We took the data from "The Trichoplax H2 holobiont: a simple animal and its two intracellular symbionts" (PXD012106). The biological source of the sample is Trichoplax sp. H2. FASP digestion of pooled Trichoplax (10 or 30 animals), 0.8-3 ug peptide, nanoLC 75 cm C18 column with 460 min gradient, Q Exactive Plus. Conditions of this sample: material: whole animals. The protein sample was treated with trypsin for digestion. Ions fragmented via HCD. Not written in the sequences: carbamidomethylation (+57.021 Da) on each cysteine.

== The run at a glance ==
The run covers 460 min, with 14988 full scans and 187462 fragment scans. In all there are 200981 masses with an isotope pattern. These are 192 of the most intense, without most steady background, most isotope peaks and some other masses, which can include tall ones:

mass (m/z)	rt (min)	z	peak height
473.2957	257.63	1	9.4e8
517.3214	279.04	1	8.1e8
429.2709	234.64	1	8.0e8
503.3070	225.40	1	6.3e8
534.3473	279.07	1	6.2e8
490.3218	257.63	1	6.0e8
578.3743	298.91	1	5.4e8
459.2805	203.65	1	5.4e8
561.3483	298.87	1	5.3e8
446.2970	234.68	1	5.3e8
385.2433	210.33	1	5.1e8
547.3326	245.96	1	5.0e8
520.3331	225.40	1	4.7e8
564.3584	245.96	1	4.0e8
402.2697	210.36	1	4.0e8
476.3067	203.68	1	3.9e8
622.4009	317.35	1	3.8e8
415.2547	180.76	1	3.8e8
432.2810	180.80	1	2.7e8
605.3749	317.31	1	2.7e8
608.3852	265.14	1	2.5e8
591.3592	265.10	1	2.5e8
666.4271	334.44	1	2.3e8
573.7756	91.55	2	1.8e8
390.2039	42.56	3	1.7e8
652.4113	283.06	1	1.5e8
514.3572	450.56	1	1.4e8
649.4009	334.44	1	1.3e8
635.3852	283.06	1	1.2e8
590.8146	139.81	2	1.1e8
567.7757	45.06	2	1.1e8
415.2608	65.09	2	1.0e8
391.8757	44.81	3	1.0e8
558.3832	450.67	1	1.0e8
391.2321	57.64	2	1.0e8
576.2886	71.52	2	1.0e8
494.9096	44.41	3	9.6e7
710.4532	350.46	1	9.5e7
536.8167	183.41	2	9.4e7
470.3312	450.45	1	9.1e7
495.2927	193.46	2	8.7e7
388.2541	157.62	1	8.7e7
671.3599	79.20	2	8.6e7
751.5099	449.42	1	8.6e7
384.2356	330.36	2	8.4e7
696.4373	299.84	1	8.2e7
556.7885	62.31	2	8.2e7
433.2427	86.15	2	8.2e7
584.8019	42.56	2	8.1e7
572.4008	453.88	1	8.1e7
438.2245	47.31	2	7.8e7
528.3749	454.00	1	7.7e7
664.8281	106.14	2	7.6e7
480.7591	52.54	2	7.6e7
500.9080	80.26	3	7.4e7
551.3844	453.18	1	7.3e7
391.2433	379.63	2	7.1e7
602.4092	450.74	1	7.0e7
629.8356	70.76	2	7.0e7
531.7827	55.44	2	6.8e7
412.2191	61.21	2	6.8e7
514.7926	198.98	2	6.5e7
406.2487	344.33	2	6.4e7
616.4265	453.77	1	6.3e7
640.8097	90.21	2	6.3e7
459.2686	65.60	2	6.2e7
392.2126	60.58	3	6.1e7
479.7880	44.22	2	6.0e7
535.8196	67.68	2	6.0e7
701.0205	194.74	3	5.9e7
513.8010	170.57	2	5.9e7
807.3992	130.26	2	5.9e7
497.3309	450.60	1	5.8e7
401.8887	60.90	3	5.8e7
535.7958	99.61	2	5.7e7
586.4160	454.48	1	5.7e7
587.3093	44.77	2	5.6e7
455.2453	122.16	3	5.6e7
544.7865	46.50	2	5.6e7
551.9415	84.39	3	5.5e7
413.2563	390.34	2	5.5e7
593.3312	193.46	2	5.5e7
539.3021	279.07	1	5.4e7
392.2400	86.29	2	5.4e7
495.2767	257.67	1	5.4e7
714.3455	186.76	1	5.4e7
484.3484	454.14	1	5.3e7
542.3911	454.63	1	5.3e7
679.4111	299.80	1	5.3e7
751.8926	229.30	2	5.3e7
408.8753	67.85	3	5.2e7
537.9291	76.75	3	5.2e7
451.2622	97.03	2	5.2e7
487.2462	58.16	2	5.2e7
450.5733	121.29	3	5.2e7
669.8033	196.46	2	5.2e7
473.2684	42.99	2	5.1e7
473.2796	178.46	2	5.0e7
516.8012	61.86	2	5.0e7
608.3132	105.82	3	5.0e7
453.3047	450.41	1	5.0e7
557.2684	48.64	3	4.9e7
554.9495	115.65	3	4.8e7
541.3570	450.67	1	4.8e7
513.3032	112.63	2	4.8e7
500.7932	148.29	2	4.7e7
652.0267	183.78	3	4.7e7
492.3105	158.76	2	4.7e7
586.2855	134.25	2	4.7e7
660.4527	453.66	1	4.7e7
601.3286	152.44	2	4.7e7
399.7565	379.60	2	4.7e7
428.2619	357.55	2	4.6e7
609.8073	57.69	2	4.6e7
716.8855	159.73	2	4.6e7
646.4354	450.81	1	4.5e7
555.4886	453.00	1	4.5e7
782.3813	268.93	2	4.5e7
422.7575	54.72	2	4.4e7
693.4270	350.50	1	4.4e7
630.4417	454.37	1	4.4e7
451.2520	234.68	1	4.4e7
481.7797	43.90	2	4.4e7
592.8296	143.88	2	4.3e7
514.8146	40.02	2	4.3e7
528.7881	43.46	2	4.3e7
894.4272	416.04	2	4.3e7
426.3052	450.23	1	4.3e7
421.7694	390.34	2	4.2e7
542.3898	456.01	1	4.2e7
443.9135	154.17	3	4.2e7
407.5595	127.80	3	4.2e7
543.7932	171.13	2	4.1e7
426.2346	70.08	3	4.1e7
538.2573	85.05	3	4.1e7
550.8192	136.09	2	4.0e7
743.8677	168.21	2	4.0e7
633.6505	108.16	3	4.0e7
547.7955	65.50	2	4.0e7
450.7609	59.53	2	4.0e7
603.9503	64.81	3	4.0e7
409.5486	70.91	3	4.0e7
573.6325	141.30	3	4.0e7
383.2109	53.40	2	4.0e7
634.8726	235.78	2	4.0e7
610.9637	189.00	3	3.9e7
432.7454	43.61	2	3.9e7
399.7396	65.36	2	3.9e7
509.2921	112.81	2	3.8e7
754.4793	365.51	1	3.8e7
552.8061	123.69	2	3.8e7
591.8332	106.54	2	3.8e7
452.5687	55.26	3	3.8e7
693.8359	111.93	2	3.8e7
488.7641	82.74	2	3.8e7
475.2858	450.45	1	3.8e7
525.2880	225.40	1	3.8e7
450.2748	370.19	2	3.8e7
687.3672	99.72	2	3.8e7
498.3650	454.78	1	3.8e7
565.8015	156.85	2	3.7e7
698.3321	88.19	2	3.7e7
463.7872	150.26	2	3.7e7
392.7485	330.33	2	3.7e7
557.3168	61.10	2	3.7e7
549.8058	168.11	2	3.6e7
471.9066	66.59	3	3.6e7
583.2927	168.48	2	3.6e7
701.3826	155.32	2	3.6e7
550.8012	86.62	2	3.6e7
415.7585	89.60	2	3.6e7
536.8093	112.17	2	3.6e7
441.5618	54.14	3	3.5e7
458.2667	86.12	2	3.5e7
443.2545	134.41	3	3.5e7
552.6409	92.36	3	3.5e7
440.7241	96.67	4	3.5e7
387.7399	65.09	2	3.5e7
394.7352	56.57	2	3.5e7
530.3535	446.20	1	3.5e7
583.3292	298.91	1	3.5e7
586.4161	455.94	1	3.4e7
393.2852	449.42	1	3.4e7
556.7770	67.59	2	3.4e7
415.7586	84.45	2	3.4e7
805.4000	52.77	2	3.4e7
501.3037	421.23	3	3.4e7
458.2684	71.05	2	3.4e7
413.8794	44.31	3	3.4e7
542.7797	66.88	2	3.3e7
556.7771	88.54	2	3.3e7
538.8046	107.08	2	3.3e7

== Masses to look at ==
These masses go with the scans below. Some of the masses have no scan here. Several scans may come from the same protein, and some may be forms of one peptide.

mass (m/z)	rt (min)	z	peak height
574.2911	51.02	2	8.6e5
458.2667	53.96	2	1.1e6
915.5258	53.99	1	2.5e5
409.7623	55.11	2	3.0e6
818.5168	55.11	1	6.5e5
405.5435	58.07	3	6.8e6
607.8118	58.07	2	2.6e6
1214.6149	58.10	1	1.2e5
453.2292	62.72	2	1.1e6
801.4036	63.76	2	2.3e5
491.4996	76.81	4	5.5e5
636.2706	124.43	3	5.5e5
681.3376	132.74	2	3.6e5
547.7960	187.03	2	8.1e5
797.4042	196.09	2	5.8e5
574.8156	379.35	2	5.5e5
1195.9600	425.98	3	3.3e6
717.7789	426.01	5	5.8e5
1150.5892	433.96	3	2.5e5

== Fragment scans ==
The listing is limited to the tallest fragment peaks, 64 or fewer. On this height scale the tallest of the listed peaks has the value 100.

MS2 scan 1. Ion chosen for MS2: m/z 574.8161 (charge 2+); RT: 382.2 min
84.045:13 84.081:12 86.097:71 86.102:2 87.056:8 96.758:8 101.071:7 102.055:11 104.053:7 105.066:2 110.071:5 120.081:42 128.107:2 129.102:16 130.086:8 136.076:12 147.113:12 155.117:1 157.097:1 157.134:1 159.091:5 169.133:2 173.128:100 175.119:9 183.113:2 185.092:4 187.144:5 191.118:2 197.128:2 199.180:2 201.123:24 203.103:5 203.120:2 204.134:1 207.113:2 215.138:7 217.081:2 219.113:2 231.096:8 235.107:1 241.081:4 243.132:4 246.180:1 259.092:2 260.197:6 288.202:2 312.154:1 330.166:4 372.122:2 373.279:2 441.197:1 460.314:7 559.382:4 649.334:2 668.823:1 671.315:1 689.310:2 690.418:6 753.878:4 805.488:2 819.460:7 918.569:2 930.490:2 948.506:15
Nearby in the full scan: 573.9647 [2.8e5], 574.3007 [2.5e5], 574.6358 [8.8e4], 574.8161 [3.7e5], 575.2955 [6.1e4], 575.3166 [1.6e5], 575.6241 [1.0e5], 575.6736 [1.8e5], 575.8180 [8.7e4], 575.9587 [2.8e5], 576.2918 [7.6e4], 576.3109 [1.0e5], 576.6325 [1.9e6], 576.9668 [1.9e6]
Assignments:
- 147.11: y1 +K
- 260.20: y2 +L
- 373.28: y3 +L
- 460.31: y4 +S
- 559.38: y5 +V
- 690.42: y6 +M
- 819.46: y7 +E
- 948.51: y8 +E
- 201.12: b2 +SI
- 330.17: b3 +E
- 689.31: b6 +EMV
- 129.10: y1-H2O
- 130.09: y1-NH3
- 930.49: y8-H2O
- 183.11: b2-H2O
- 312.15: b3-H2O
- 441.20: b4-H2O
- 671.32: b6-H2O
- 173.13: a2
- 215.14: internal IE-CO
- 231.10: internal EE-CO
- 241.08: internal EE-H2O
- 243.13: internal IE
- 259.09: internal EE
- 84.05: immonium E-H2O
- 84.08: immonium K-NH3
- 86.10: immonium L/I
- 102.06: immonium E
- 104.05: immonium M
Candidate peptides:
1. SIEEMVSLLK (very high)

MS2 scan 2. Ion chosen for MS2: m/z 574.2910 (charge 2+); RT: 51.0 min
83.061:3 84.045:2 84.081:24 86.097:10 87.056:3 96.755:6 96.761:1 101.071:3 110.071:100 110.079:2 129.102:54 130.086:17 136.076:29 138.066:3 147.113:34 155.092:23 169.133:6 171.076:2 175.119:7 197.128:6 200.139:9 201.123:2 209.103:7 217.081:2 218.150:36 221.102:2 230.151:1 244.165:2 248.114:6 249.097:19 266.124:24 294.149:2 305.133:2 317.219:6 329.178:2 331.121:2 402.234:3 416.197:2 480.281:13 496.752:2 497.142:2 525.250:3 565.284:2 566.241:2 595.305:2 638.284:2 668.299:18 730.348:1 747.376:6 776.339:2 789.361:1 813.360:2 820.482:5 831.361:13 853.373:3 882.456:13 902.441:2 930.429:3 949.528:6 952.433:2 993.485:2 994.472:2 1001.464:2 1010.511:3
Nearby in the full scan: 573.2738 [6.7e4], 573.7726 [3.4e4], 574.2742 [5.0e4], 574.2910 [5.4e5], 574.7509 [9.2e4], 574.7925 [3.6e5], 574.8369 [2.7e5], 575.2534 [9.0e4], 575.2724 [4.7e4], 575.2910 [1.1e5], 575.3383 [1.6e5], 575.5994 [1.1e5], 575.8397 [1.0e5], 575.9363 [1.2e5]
Assignments:
- 147.11: y1 +K
- 218.15: y2 +A
- 317.22: y3 +V
- 480.28: y4 +Y
- 595.31: y5 +D
- 882.46: y8 +SSI
- 1010.51: y9 +Q
- 266.12: b2 +HQ
- 668.30: b6
- 831.36: b7 +Y
- 930.43: b8 +V
- 1001.46: b9 +A
- 129.10: y1-H2O
- 130.09: y1-NH3
- 200.14: y2-H2O
- 201.12: y2-NH3
- 993.49: y9-NH3
- 496.75: y9-H2O++
- 248.11: b2-H2O
- 249.10: b2-NH3
- 902.44: a8
- 565.28: prec-H2O++
- 84.05: immonium Q-NH3
- 84.08: immonium K-NH3
- 86.10: immonium L/I
- 101.07: immonium Q
- 110.07: immonium H
- 136.08: immonium Y
Candidate peptides:
1. HQSSIDYVAK (very high)

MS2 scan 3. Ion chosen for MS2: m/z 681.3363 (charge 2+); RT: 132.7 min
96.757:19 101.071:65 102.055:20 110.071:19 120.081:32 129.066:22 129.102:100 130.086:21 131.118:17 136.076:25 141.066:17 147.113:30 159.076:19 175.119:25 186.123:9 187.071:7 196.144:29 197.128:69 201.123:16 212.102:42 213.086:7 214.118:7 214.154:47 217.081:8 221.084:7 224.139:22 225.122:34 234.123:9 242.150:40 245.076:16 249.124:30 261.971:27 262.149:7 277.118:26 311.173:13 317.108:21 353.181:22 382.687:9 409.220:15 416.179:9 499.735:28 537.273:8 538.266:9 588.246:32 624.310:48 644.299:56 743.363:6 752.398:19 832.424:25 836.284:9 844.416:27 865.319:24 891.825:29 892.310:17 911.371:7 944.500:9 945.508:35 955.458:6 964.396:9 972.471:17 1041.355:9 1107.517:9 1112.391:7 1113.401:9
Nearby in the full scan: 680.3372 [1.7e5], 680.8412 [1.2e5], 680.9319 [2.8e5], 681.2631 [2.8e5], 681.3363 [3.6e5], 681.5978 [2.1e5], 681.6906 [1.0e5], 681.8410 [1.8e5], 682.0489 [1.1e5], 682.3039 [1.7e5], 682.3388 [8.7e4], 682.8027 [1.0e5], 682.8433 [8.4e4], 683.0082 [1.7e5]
Assignments:
- 175.12: y1 +R
- 644.30: y5
- 743.36: y6 +V
- 844.42: y7 +T
- 972.47: y8 +Q
- 277.12: b2 +EF
- 955.46: y8-NH3
- 102.06: a1
- 249.12: a2
- 101.07: immonium Q
- 120.08: immonium F
Candidate peptides:
1. EFLQTVPENER (very high)

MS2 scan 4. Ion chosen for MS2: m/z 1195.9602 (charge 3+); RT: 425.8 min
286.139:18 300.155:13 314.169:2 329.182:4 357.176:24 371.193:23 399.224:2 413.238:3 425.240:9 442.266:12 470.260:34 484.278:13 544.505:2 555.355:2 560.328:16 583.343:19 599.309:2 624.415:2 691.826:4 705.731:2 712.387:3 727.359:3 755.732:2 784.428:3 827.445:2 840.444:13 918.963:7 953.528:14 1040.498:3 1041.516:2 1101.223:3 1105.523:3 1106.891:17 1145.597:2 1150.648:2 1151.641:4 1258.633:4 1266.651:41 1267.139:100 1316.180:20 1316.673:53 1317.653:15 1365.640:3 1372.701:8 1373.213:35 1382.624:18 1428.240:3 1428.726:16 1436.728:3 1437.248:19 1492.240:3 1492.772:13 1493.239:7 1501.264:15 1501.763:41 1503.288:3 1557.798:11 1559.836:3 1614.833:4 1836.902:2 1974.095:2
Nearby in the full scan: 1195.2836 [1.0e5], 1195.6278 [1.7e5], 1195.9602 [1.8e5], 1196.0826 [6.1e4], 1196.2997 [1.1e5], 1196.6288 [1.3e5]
Assignments:
- 560.33: y4
- 1382.62: y12
- 691.83: y12++
- 1836.90: y16
- 918.96: y16++
- 1040.50: y19++ +AGD
- 1266.65: y23++
- 1316.18: y24++ +V
- 1372.70: y25++ +L
- 1436.73: y26++ +Q
- 1501.26: y27++ +E
- 1557.80: y28++ +I
- 286.14: b3 +AVD
- 357.18: b4 +A
- 470.26: b5 +L
- 583.34: b6 +I
- 712.39: b7 +E
- 840.44: b8 +Q
- 953.53: b9 +L
- 1974.10: b19
- 1365.64: y12-NH3
- 1428.24: y26-NH3++
- 1492.24: y27-H2O++
- 1492.77: y27-NH3++
- 329.18: a4
- 442.27: a5
- 300.16: internal DAL
- 314.17: internal LEA
- 371.19: internal IEQ
- 399.22: internal VDAL
- 413.24: internal DALI
- 484.28: internal LIEQ
- 1316.67: y24++ isotope
- 1373.21: y25++ isotope
- 1501.76: y27++ isotope
Candidate peptides:
1. AVDALIEQLVPLLEAGDIIIDGGNSQYTDTQRR via the M+2 peak (high)

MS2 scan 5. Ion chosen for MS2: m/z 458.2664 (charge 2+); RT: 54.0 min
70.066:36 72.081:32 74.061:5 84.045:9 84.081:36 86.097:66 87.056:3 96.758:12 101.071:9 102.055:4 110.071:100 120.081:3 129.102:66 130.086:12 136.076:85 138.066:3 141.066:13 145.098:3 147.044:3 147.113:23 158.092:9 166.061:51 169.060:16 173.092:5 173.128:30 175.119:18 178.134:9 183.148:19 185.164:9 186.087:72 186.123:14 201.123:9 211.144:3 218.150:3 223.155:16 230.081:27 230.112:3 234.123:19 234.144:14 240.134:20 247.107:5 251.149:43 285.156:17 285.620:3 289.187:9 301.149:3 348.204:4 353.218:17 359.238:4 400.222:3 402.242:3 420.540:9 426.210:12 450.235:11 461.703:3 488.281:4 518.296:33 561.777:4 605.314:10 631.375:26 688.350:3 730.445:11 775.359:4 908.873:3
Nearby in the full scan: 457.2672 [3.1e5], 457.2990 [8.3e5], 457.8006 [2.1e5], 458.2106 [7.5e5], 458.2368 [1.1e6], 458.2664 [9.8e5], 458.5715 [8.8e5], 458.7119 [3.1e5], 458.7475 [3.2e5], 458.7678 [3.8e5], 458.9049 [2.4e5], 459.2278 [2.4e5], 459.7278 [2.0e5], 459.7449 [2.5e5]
Assignments:
- 147.11: y1 +K
- 218.15: y2 +A
- 289.19: y3 +A
- 518.30: y5 +TQ
- 631.38: y6 +I
- 730.45: y7 +V
- 186.09: b2 +AN
- 285.16: b3 +V
- 129.10: y1-H2O
- 130.09: y1-NH3
- 201.12: y2-NH3
- 400.22: y4-NH3
- 169.06: b2-NH3
- 158.09: a2
- 301.15: internal TQA
- 72.08: immonium V
- 74.06: immonium T
- 84.05: immonium Q-NH3
- 84.08: immonium K-NH3
- 86.10: immonium L/I
- 87.06: immonium N
- 101.07: immonium Q
Candidate peptides:
1. ANVITQAAK (very high)

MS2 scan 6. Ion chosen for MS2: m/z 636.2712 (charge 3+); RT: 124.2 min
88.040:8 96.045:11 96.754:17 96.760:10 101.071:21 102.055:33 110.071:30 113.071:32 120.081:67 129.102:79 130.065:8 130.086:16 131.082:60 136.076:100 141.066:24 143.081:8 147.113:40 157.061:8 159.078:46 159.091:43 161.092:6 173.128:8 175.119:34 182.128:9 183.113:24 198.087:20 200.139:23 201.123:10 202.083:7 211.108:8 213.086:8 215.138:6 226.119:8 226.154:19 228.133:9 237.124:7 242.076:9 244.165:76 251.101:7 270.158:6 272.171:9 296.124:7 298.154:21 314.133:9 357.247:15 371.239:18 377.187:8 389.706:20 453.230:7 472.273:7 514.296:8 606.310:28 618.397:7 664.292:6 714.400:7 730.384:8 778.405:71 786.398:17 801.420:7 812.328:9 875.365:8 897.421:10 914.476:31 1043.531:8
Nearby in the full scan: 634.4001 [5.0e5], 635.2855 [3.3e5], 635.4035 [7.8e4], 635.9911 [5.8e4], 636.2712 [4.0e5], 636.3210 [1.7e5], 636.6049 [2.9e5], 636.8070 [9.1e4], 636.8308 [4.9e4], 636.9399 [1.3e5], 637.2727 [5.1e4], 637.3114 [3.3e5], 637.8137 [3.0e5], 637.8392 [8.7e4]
Assignments:
- 147.11: y1 +K
- 244.17: y2 +P
- 357.25: y3 +L
- 472.27: y4 +D
- 897.42: y7 +CQH
- 159.08: b2 +GT
- 129.10: y1-H2O
- 130.09: y1-NH3
- 226.15: y2-H2O
- 228.13: y4-NH3++
- 141.07: b2-H2O
- 198.09: b3-H2O
- 131.08: a2
- 88.04: immonium D
- 101.07: immonium Q
- 102.06: immonium E
- 110.07: immonium H
- 136.08: immonium Y
- 159.09: immonium W
Candidate peptides:
1. GTGSDYWENCQHDLPK (high)

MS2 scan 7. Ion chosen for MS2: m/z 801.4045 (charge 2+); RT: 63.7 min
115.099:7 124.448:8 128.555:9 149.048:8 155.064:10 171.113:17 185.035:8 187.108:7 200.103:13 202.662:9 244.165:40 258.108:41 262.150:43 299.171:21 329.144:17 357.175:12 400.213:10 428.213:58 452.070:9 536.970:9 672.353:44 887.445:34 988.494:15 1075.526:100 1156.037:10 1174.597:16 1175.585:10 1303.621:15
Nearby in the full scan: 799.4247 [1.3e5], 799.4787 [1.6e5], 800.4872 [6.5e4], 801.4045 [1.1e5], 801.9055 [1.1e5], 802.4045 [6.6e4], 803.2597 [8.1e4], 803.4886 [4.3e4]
Assignments:
- 244.17: y2 +PK
- 672.35: y6
- 887.45: y8 +SQ
- 988.49: y9 +T
- 1075.53: y10 +S
- 1174.60: y11 +V
- 171.11: b2 +VA
- 299.17: b3 +Q
- 428.21: b4 +E
- 187.11: internal VS
- 200.10: internal AQ
- 258.11: internal QE
- 329.14: internal AQE
- 357.18: internal QEV
Candidate peptides:
1. VAQEVSTSQPTTEPK (very high)

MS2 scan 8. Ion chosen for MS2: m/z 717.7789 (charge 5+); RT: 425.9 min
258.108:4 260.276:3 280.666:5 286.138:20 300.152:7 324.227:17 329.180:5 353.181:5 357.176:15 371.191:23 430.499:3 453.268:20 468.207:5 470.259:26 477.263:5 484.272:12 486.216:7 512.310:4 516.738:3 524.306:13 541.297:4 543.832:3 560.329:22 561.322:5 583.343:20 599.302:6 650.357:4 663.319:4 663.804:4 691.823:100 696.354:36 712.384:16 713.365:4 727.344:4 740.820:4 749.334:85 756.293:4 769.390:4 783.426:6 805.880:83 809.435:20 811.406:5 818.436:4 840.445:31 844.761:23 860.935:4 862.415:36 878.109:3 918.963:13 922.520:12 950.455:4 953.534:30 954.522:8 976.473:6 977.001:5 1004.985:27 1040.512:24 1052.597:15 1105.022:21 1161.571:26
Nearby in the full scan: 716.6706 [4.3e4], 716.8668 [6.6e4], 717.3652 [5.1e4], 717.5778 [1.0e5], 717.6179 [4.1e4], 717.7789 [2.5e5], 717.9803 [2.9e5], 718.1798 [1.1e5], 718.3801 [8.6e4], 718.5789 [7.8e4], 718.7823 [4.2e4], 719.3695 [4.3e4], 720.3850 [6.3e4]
Assignments:
- 560.33: y4
- 280.67: y4++
- 663.32: y11++
- 691.82: y12++ +G
- 749.33: y13++ +D
- 805.88: y14++ +I
- 862.42: y15++ +I
- 918.96: y16++ +I
- 976.47: y17++ +D
- 1004.99: y18++ +G
- 1040.51: y19++ +A
- 1105.02: y20++ +E
- 1161.57: y21++ +L
- 844.76: y23+++ +PL
- 286.14: b3 +AVD
- 357.18: b4 +A
- 470.26: b5 +L
- 583.34: b6 +I
- 712.38: b7 +E
- 840.45: b8 +Q
- 953.53: b9 +L
- 1052.60: b10 +V
- 329.18: y5-H2O++
- 740.82: y13-NH3++
- 258.11: internal EQ
- 300.15: internal DAL
- 324.23: internal PLL
- 353.18: internal IEQ-H2O
- 371.19: internal IEQ
- 453.27: internal PLLE
- 524.31: internal PLLEA
Candidate peptides:
1. AVDALIEQLVPLLEAGDIIIDGGNSQYTDTQRR via the M+1 peak (very high)

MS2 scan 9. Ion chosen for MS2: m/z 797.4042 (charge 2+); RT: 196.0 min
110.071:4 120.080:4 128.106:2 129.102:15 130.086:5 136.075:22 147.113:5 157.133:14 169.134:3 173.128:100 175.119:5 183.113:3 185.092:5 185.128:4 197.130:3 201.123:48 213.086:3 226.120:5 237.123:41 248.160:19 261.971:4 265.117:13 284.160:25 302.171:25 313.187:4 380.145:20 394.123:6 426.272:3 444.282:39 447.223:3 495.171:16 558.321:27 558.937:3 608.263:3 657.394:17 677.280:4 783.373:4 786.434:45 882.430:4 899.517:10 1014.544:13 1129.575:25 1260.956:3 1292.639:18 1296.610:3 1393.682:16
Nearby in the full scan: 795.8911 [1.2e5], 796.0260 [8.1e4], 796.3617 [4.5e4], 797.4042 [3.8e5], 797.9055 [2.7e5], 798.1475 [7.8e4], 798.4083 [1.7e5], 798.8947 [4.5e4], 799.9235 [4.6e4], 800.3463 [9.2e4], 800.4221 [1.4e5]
Assignments:
- 147.11: y1 +K
- 248.16: y2 +T
- 444.28: y4 +PV
- 558.32: y5 +N
- 657.39: y6 +V
- 786.43: y7 +E
- 899.52: y8 +I
- 1014.54: y9 +D
- 1129.58: y10 +D
- 1292.64: y11 +Y
- 1393.68: y12 +T
- 201.12: b2 +SI
- 302.17: b3 +T
- 129.10: y1-H2O
- 130.09: y1-NH3
- 426.27: y4-H2O
- 183.11: b2-H2O
- 284.16: b3-H2O
- 447.22: b4-H2O
- 677.28: b6-H2O
- 173.13: a2
- 169.13: internal PV-CO
- 197.13: internal PV
- 237.12: internal TY-CO
- 265.12: internal TY
- 380.15: internal TYD
- 394.12: internal YDD
- 495.17: internal TYDD
- 136.08: immonium Y
Candidate peptides:
1. SITYDDIEVNPVTK (very high)

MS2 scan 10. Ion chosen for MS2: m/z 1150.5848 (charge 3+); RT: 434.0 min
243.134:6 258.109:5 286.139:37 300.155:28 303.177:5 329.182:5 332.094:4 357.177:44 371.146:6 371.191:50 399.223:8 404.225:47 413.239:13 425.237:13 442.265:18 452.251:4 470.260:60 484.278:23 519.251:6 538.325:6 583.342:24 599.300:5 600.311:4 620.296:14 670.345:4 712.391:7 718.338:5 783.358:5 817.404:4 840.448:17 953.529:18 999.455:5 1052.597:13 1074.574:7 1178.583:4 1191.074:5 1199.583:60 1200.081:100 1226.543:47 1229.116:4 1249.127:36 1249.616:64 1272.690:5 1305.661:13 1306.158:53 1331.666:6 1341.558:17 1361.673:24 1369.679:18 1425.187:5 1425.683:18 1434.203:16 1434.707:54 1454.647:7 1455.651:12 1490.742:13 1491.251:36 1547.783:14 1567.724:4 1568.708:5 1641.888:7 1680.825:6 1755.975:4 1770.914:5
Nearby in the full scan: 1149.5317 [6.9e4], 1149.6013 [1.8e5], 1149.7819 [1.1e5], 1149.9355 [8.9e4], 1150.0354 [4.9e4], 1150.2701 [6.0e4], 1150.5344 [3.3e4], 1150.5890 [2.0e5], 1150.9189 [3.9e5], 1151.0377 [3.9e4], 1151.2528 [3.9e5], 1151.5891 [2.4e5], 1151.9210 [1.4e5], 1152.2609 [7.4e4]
Assignments:
- 303.18: y2 +QR
- 404.23: y3 +T
- 519.25: y4 +D
- 620.30: y5 +T
- 783.36: y6 +Y
- 1226.54: y11
- 1341.56: y12 +D
- 1454.65: y13 +I
- 1567.72: y14 +I
- 1680.83: y15 +I
- 1199.58: y22++
- 1249.13: y23++ +V
- 1305.66: y24++ +L
- 1369.68: y25++ +Q
- 1434.20: y26++ +E
- 1490.74: y27++ +I
- 286.14: b3 +AVD
- 357.18: b4 +A
- 470.26: b5 +L
- 583.34: b6 +I
- 712.39: b7 +E
- 840.45: b8 +Q
- 953.53: b9 +L
- 1052.60: b10 +V
- 1191.07: y22-NH3++
- 1425.19: y26-H2O++
- 1425.68: y26-NH3++
- 452.25: b5-H2O
- 329.18: a4
- 442.27: a5
- 243.13: internal IE
- 258.11: internal EQ
- 300.16: internal DAL
- 371.19: internal IEQ
- 399.22: internal VDAL
- 413.24: internal DALI
- 484.28: internal LIEQ
- 1200.08: y22++ isotope
- 1434.71: y26++ isotope
- 1491.25: y27++ isotope
Candidate peptides:
1. AVDALIEQLVPLLEAGDIIIDGGNSQYTDTQR with a sodium ion in place of a proton (+21.982 Da); the site is not settled (high)

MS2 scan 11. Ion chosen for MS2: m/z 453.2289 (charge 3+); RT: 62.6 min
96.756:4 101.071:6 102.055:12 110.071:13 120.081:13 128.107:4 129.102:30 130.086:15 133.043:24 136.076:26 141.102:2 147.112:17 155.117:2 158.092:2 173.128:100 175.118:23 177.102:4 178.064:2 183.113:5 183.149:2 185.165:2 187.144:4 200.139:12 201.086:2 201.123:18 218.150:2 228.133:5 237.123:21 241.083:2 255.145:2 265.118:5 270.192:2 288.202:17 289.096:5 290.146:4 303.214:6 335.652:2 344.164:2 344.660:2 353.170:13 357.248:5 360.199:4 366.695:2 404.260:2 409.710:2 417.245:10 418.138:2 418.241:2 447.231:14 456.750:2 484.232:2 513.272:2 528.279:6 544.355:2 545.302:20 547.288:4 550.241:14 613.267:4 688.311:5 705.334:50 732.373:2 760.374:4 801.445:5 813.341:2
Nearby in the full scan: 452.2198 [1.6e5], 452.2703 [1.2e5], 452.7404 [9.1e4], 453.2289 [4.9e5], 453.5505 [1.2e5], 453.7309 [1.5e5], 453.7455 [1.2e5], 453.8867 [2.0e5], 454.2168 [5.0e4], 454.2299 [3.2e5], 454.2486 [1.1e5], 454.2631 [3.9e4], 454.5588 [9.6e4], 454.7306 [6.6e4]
Assignments:
- 175.12: y1 +R
- 303.21: y2 +K
- 544.36: y4 +LQ
- 547.29: y8++
- 265.12: b2 +TY
- 158.09: y1-NH3
- 456.75: y7-H2O++
- 237.12: a2
- 101.07: immonium Q
- 102.06: immonium E
- 136.08: immonium Y
Candidate peptides:
1. TYYEQELQKR (moderate)

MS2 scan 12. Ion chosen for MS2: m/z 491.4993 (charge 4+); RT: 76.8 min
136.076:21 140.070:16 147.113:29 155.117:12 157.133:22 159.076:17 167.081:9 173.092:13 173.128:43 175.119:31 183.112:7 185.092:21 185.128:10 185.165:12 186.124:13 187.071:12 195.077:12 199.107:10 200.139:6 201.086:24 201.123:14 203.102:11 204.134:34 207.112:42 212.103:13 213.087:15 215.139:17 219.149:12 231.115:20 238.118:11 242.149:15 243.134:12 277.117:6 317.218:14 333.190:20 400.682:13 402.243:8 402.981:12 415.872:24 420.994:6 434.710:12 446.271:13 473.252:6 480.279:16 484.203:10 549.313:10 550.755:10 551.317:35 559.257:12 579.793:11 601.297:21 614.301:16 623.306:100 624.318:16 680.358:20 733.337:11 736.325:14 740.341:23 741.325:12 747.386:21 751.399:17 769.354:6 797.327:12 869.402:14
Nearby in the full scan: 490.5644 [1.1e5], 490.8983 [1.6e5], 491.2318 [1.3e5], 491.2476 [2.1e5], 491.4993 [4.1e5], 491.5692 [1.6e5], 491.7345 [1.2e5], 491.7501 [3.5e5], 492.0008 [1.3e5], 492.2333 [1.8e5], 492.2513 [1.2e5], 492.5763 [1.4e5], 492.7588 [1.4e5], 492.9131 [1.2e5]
Assignments:
- 147.11: y1 +K
- 623.31: y10++
- 415.87: y10+++
- 277.12: b2 +EF
- 614.30: y10-H2O++
- 601.30: b5-H2O
Candidate peptides:
1. EFLQTVPENERDKTEK (low)

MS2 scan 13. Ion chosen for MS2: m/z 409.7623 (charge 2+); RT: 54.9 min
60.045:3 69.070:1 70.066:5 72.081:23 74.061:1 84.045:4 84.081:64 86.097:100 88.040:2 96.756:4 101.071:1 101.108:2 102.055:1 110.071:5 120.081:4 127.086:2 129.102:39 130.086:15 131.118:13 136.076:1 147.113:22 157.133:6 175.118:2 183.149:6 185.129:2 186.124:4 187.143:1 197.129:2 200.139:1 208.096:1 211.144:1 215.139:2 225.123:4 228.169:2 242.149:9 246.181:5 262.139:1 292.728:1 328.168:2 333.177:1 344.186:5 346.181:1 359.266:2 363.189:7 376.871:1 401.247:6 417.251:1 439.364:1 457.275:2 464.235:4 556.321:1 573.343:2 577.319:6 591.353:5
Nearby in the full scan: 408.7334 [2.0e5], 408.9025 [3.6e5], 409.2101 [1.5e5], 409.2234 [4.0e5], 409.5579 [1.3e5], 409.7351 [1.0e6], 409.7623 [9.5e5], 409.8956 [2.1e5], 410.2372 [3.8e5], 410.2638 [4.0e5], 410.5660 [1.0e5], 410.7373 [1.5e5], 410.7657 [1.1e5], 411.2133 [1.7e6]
Assignments:
- 147.11: y1 +K
- 246.18: y2 +V
- 359.27: y3 +L
- 591.35: y5 +MT
- 228.17: b2 +KV
- 573.34: b5 +MTL
- 129.10: y1-H2O
- 130.09: y1-NH3
- 211.14: b2-NH3
- 556.32: b5-NH3
- 101.11: a1
- 401.25: prec-NH3++
- 187.14: internal TL-CO
- 197.13: internal TL-H2O
- 215.14: internal TL
- 328.17: internal MTL-H2O
- 346.18: internal MTL
- 72.08: immonium V
- 74.06: immonium T
- 84.08: immonium K-NH3
- 86.10: immonium L/I
Candidate peptides:
1. KVMTLVK (high)

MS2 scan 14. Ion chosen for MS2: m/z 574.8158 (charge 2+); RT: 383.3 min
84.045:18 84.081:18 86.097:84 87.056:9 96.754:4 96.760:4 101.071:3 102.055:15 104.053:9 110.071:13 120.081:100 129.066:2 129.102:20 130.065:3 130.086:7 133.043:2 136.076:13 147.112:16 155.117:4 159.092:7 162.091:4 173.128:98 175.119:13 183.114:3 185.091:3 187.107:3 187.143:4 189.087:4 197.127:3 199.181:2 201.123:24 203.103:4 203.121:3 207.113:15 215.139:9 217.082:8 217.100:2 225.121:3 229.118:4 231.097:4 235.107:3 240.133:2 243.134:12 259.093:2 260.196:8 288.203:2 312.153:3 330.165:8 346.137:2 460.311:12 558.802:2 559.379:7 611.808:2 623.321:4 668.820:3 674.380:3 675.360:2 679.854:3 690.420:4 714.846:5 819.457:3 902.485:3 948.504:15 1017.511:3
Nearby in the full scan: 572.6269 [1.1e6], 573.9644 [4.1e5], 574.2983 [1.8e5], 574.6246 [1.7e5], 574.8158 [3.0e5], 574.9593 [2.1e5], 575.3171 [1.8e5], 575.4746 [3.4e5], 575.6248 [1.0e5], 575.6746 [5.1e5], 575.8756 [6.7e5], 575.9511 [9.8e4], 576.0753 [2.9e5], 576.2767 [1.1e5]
The same precursor as scan 1. The peaks in common include that scan's b3, y1, y2, y4, y5, y6, y7 and y8.
Assignments:
- 147.11: y1 +K
- 260.20: y2 +L
- 460.31: y4 +SL
- 559.38: y5 +V
- 690.42: y6 +M
- 819.46: y7 +E
- 948.50: y8 +E
- 201.12: b2 +SI
- 330.17: b3 +E
- 129.10: y1-H2O
- 130.09: y1-NH3
- 183.11: b2-H2O
- 312.15: b3-H2O
- 173.13: a2
- 187.11: internal VS
- 215.14: internal IE-CO
- 225.12: internal IE-H2O
- 231.10: internal EE-CO
- 243.13: internal IE
- 259.09: internal EE
- 84.05: immonium E-H2O
- 84.08: immonium K-NH3
- 86.10: immonium L/I
- 102.06: immonium E
- 104.05: immonium M
Candidate peptides:
1. SIEEMVSLLK (very high)

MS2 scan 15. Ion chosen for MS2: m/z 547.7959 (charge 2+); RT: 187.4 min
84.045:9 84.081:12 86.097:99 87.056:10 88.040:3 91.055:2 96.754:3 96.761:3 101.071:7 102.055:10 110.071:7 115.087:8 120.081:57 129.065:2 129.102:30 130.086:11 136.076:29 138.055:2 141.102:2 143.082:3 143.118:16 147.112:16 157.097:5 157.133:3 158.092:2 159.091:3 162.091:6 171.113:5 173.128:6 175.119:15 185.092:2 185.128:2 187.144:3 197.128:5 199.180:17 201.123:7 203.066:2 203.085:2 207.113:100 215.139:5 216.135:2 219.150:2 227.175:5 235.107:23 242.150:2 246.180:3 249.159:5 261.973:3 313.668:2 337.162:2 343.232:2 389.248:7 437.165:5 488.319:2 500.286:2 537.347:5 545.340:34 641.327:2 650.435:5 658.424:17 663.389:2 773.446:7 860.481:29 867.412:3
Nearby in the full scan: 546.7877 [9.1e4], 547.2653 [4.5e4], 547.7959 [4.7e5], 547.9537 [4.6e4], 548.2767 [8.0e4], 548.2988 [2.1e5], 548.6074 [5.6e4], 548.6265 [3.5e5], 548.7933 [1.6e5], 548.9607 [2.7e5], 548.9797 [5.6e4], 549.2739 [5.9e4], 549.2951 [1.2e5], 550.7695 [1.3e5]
Assignments:
- 175.12: y1 +R
- 389.25: y3 +TL
- 488.32: y4 +V
- 545.34: y5 +G
- 658.42: y6 +I
- 773.45: y7 +D
- 860.48: y8 +S
- 235.11: b2 +SF
- 437.17: b4 +SD
- 158.09: y1-NH3
- 207.11: a2
- 129.10: internal GV-CO
- 143.12: internal IG-CO
- 157.10: internal GV
- 171.11: internal IG
- 173.13: internal VT-CO
- 187.14: internal TL-CO
- 197.13: internal TL-H2O
- 201.12: internal VT
- 203.07: internal SD
- 215.14: internal TL
- 86.10: immonium L/I
- 88.04: immonium D
- 120.08: immonium F
Candidate peptides:
1. SFSDIGVTLR (very high)

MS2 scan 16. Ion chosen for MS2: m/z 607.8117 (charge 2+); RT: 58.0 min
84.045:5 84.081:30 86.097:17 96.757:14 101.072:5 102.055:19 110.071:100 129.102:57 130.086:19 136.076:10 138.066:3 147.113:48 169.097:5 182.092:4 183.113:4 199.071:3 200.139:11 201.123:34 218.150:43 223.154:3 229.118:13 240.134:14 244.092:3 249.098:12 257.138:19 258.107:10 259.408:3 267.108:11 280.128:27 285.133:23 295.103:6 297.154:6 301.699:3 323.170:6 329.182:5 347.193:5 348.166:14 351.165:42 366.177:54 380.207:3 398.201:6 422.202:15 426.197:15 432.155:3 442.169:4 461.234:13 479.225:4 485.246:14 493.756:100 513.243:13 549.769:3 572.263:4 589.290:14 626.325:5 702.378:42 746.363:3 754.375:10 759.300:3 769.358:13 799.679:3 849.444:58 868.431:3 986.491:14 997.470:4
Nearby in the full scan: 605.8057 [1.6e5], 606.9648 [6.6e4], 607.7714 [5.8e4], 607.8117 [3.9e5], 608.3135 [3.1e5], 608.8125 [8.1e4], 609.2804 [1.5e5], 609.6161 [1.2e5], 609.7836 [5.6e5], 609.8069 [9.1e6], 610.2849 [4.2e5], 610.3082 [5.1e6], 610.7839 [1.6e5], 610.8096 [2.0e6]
Assignments:
- 147.11: y1 +K
- 218.15: y2 +A
- 347.19: y3 +E
- 461.23: y4 +N
- 589.29: y5 +Q
- 702.38: y6 +L
- 849.44: y7 +F
- 986.49: y8 +H
- 493.76: y8++
- 229.12: b2 +VE
- 366.18: b3 +H
- 513.24: b4 +F
- 626.33: b5 +L
- 868.43: b7 +QN
- 997.47: b8 +E
- 129.10: y1-H2O
- 130.09: y1-NH3
- 200.14: y2-H2O
- 329.18: y3-H2O
- 572.26: y5-NH3
- 485.25: y8-NH3++
- 549.77: y9-NH3++
- 348.17: b3-H2O
- 201.12: a2
- 244.09: internal NE
- 249.10: internal EH-H2O
- 257.14: internal HF-CO
- 267.11: internal EH
- 285.13: internal HF
- 84.05: immonium E-H2O
- 84.08: immonium K-NH3
- 86.10: immonium L/I
- 101.07: immonium Q
- 102.06: immonium E
- 110.07: immonium H
Candidate peptides:
1. VEHFLQNEAK (very high)

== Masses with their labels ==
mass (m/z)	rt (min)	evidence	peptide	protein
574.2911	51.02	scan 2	HQSSIDYVAK	Ca3427-like PBP 2 domain-containing protein (B3SCK1)
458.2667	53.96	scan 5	ANVITQAAK	Ca3427-like PBP 2 domain-containing protein (B3SCK1)
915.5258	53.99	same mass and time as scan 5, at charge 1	ANVITQAAK	Ca3427-like PBP 2 domain-containing protein (B3SCK1)
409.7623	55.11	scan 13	KVMTLVK	6-phosphogluconate dehydrogenase, decarboxylating (B3S0A8)
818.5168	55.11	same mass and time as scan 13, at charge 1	KVMTLVK	6-phosphogluconate dehydrogenase, decarboxylating (B3S0A8)
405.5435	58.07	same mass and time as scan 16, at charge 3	VEHFLQNEAK	6-phosphogluconate dehydrogenase, decarboxylating (B3S0A8)
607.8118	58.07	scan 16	VEHFLQNEAK	6-phosphogluconate dehydrogenase, decarboxylating (B3S0A8)
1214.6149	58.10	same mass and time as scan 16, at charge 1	VEHFLQNEAK	6-phosphogluconate dehydrogenase, decarboxylating (B3S0A8)
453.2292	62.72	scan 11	TYYEQELQKR (uncertain)	HMG box domain-containing protein (B3S2C1), if the peptide is right
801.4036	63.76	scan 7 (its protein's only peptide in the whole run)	VAQEVSTSQPTTEPK	Chloride channel protein (B3RZR0) (rests on one peptide)
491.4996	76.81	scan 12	EFLQTVPENERDKTEK (uncertain)	HMG box domain-containing protein (B3S2C1), if the peptide is right
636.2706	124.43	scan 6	GTGSDYWENCQHDLPK	HMG box domain-containing protein (B3S2C1)
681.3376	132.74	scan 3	EFLQTVPENER	HMG box domain-containing protein (B3S2C1)
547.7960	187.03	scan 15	SFSDIGVTLR	HMG box domain-containing protein (B3S2C1)
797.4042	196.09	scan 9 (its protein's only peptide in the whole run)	SITYDDIEVNPVTK	Gamma-butyrobetaine dioxygenase (B3SE11) (rests on one peptide)
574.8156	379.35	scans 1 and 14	SIEEMVSLLK	6-phosphogluconate dehydrogenase, decarboxylating (B3S0A8)
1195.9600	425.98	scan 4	AVDALIEQLVPLLEAGDIIIDGGNSQYTDTQRR via the M+2 peak	6-phosphogluconate dehydrogenase, decarboxylating (B3S0A8)
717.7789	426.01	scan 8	AVDALIEQLVPLLEAGDIIIDGGNSQYTDTQRR via the M+1 peak	6-phosphogluconate dehydrogenase, decarboxylating (B3S0A8)
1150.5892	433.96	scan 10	AVDALIEQLVPLLEAGDIIIDGGNSQYTDTQR with a sodium ion in place of a proton (+21.982 Da); the site is not settled	6-phosphogluconate dehydrogenase, decarboxylating (B3S0A8)

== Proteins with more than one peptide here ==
- Scans 1, 4, 8, 10, 13, 14 and 16: 5 peptides of 6-phosphogluconate dehydrogenase, decarboxylating (TRIADDRAFT_64046, B3S0A8, Trichoplax adhaerens). These scans cover residues 43-52, 61-70, 74-80 and 84-116 of its 486 residues.
- Scans 2 and 5: 2 peptides of Ca3427-like PBP 2 domain-containing protein (TRIADDRAFT_33295, B3SCK1, Trichoplax adhaerens). These scans cover residues 224-233 and 273-281 of its 293 residues.
- Scans 3, 6 and 15: 3 peptides of HMG box domain-containing protein (TRIADDRAFT_58452, B3S2C1, Trichoplax adhaerens). These scans cover residues 202-217, 419-428 and 459-469 of its 543 residues. Scans 11 and 12 may belong here too.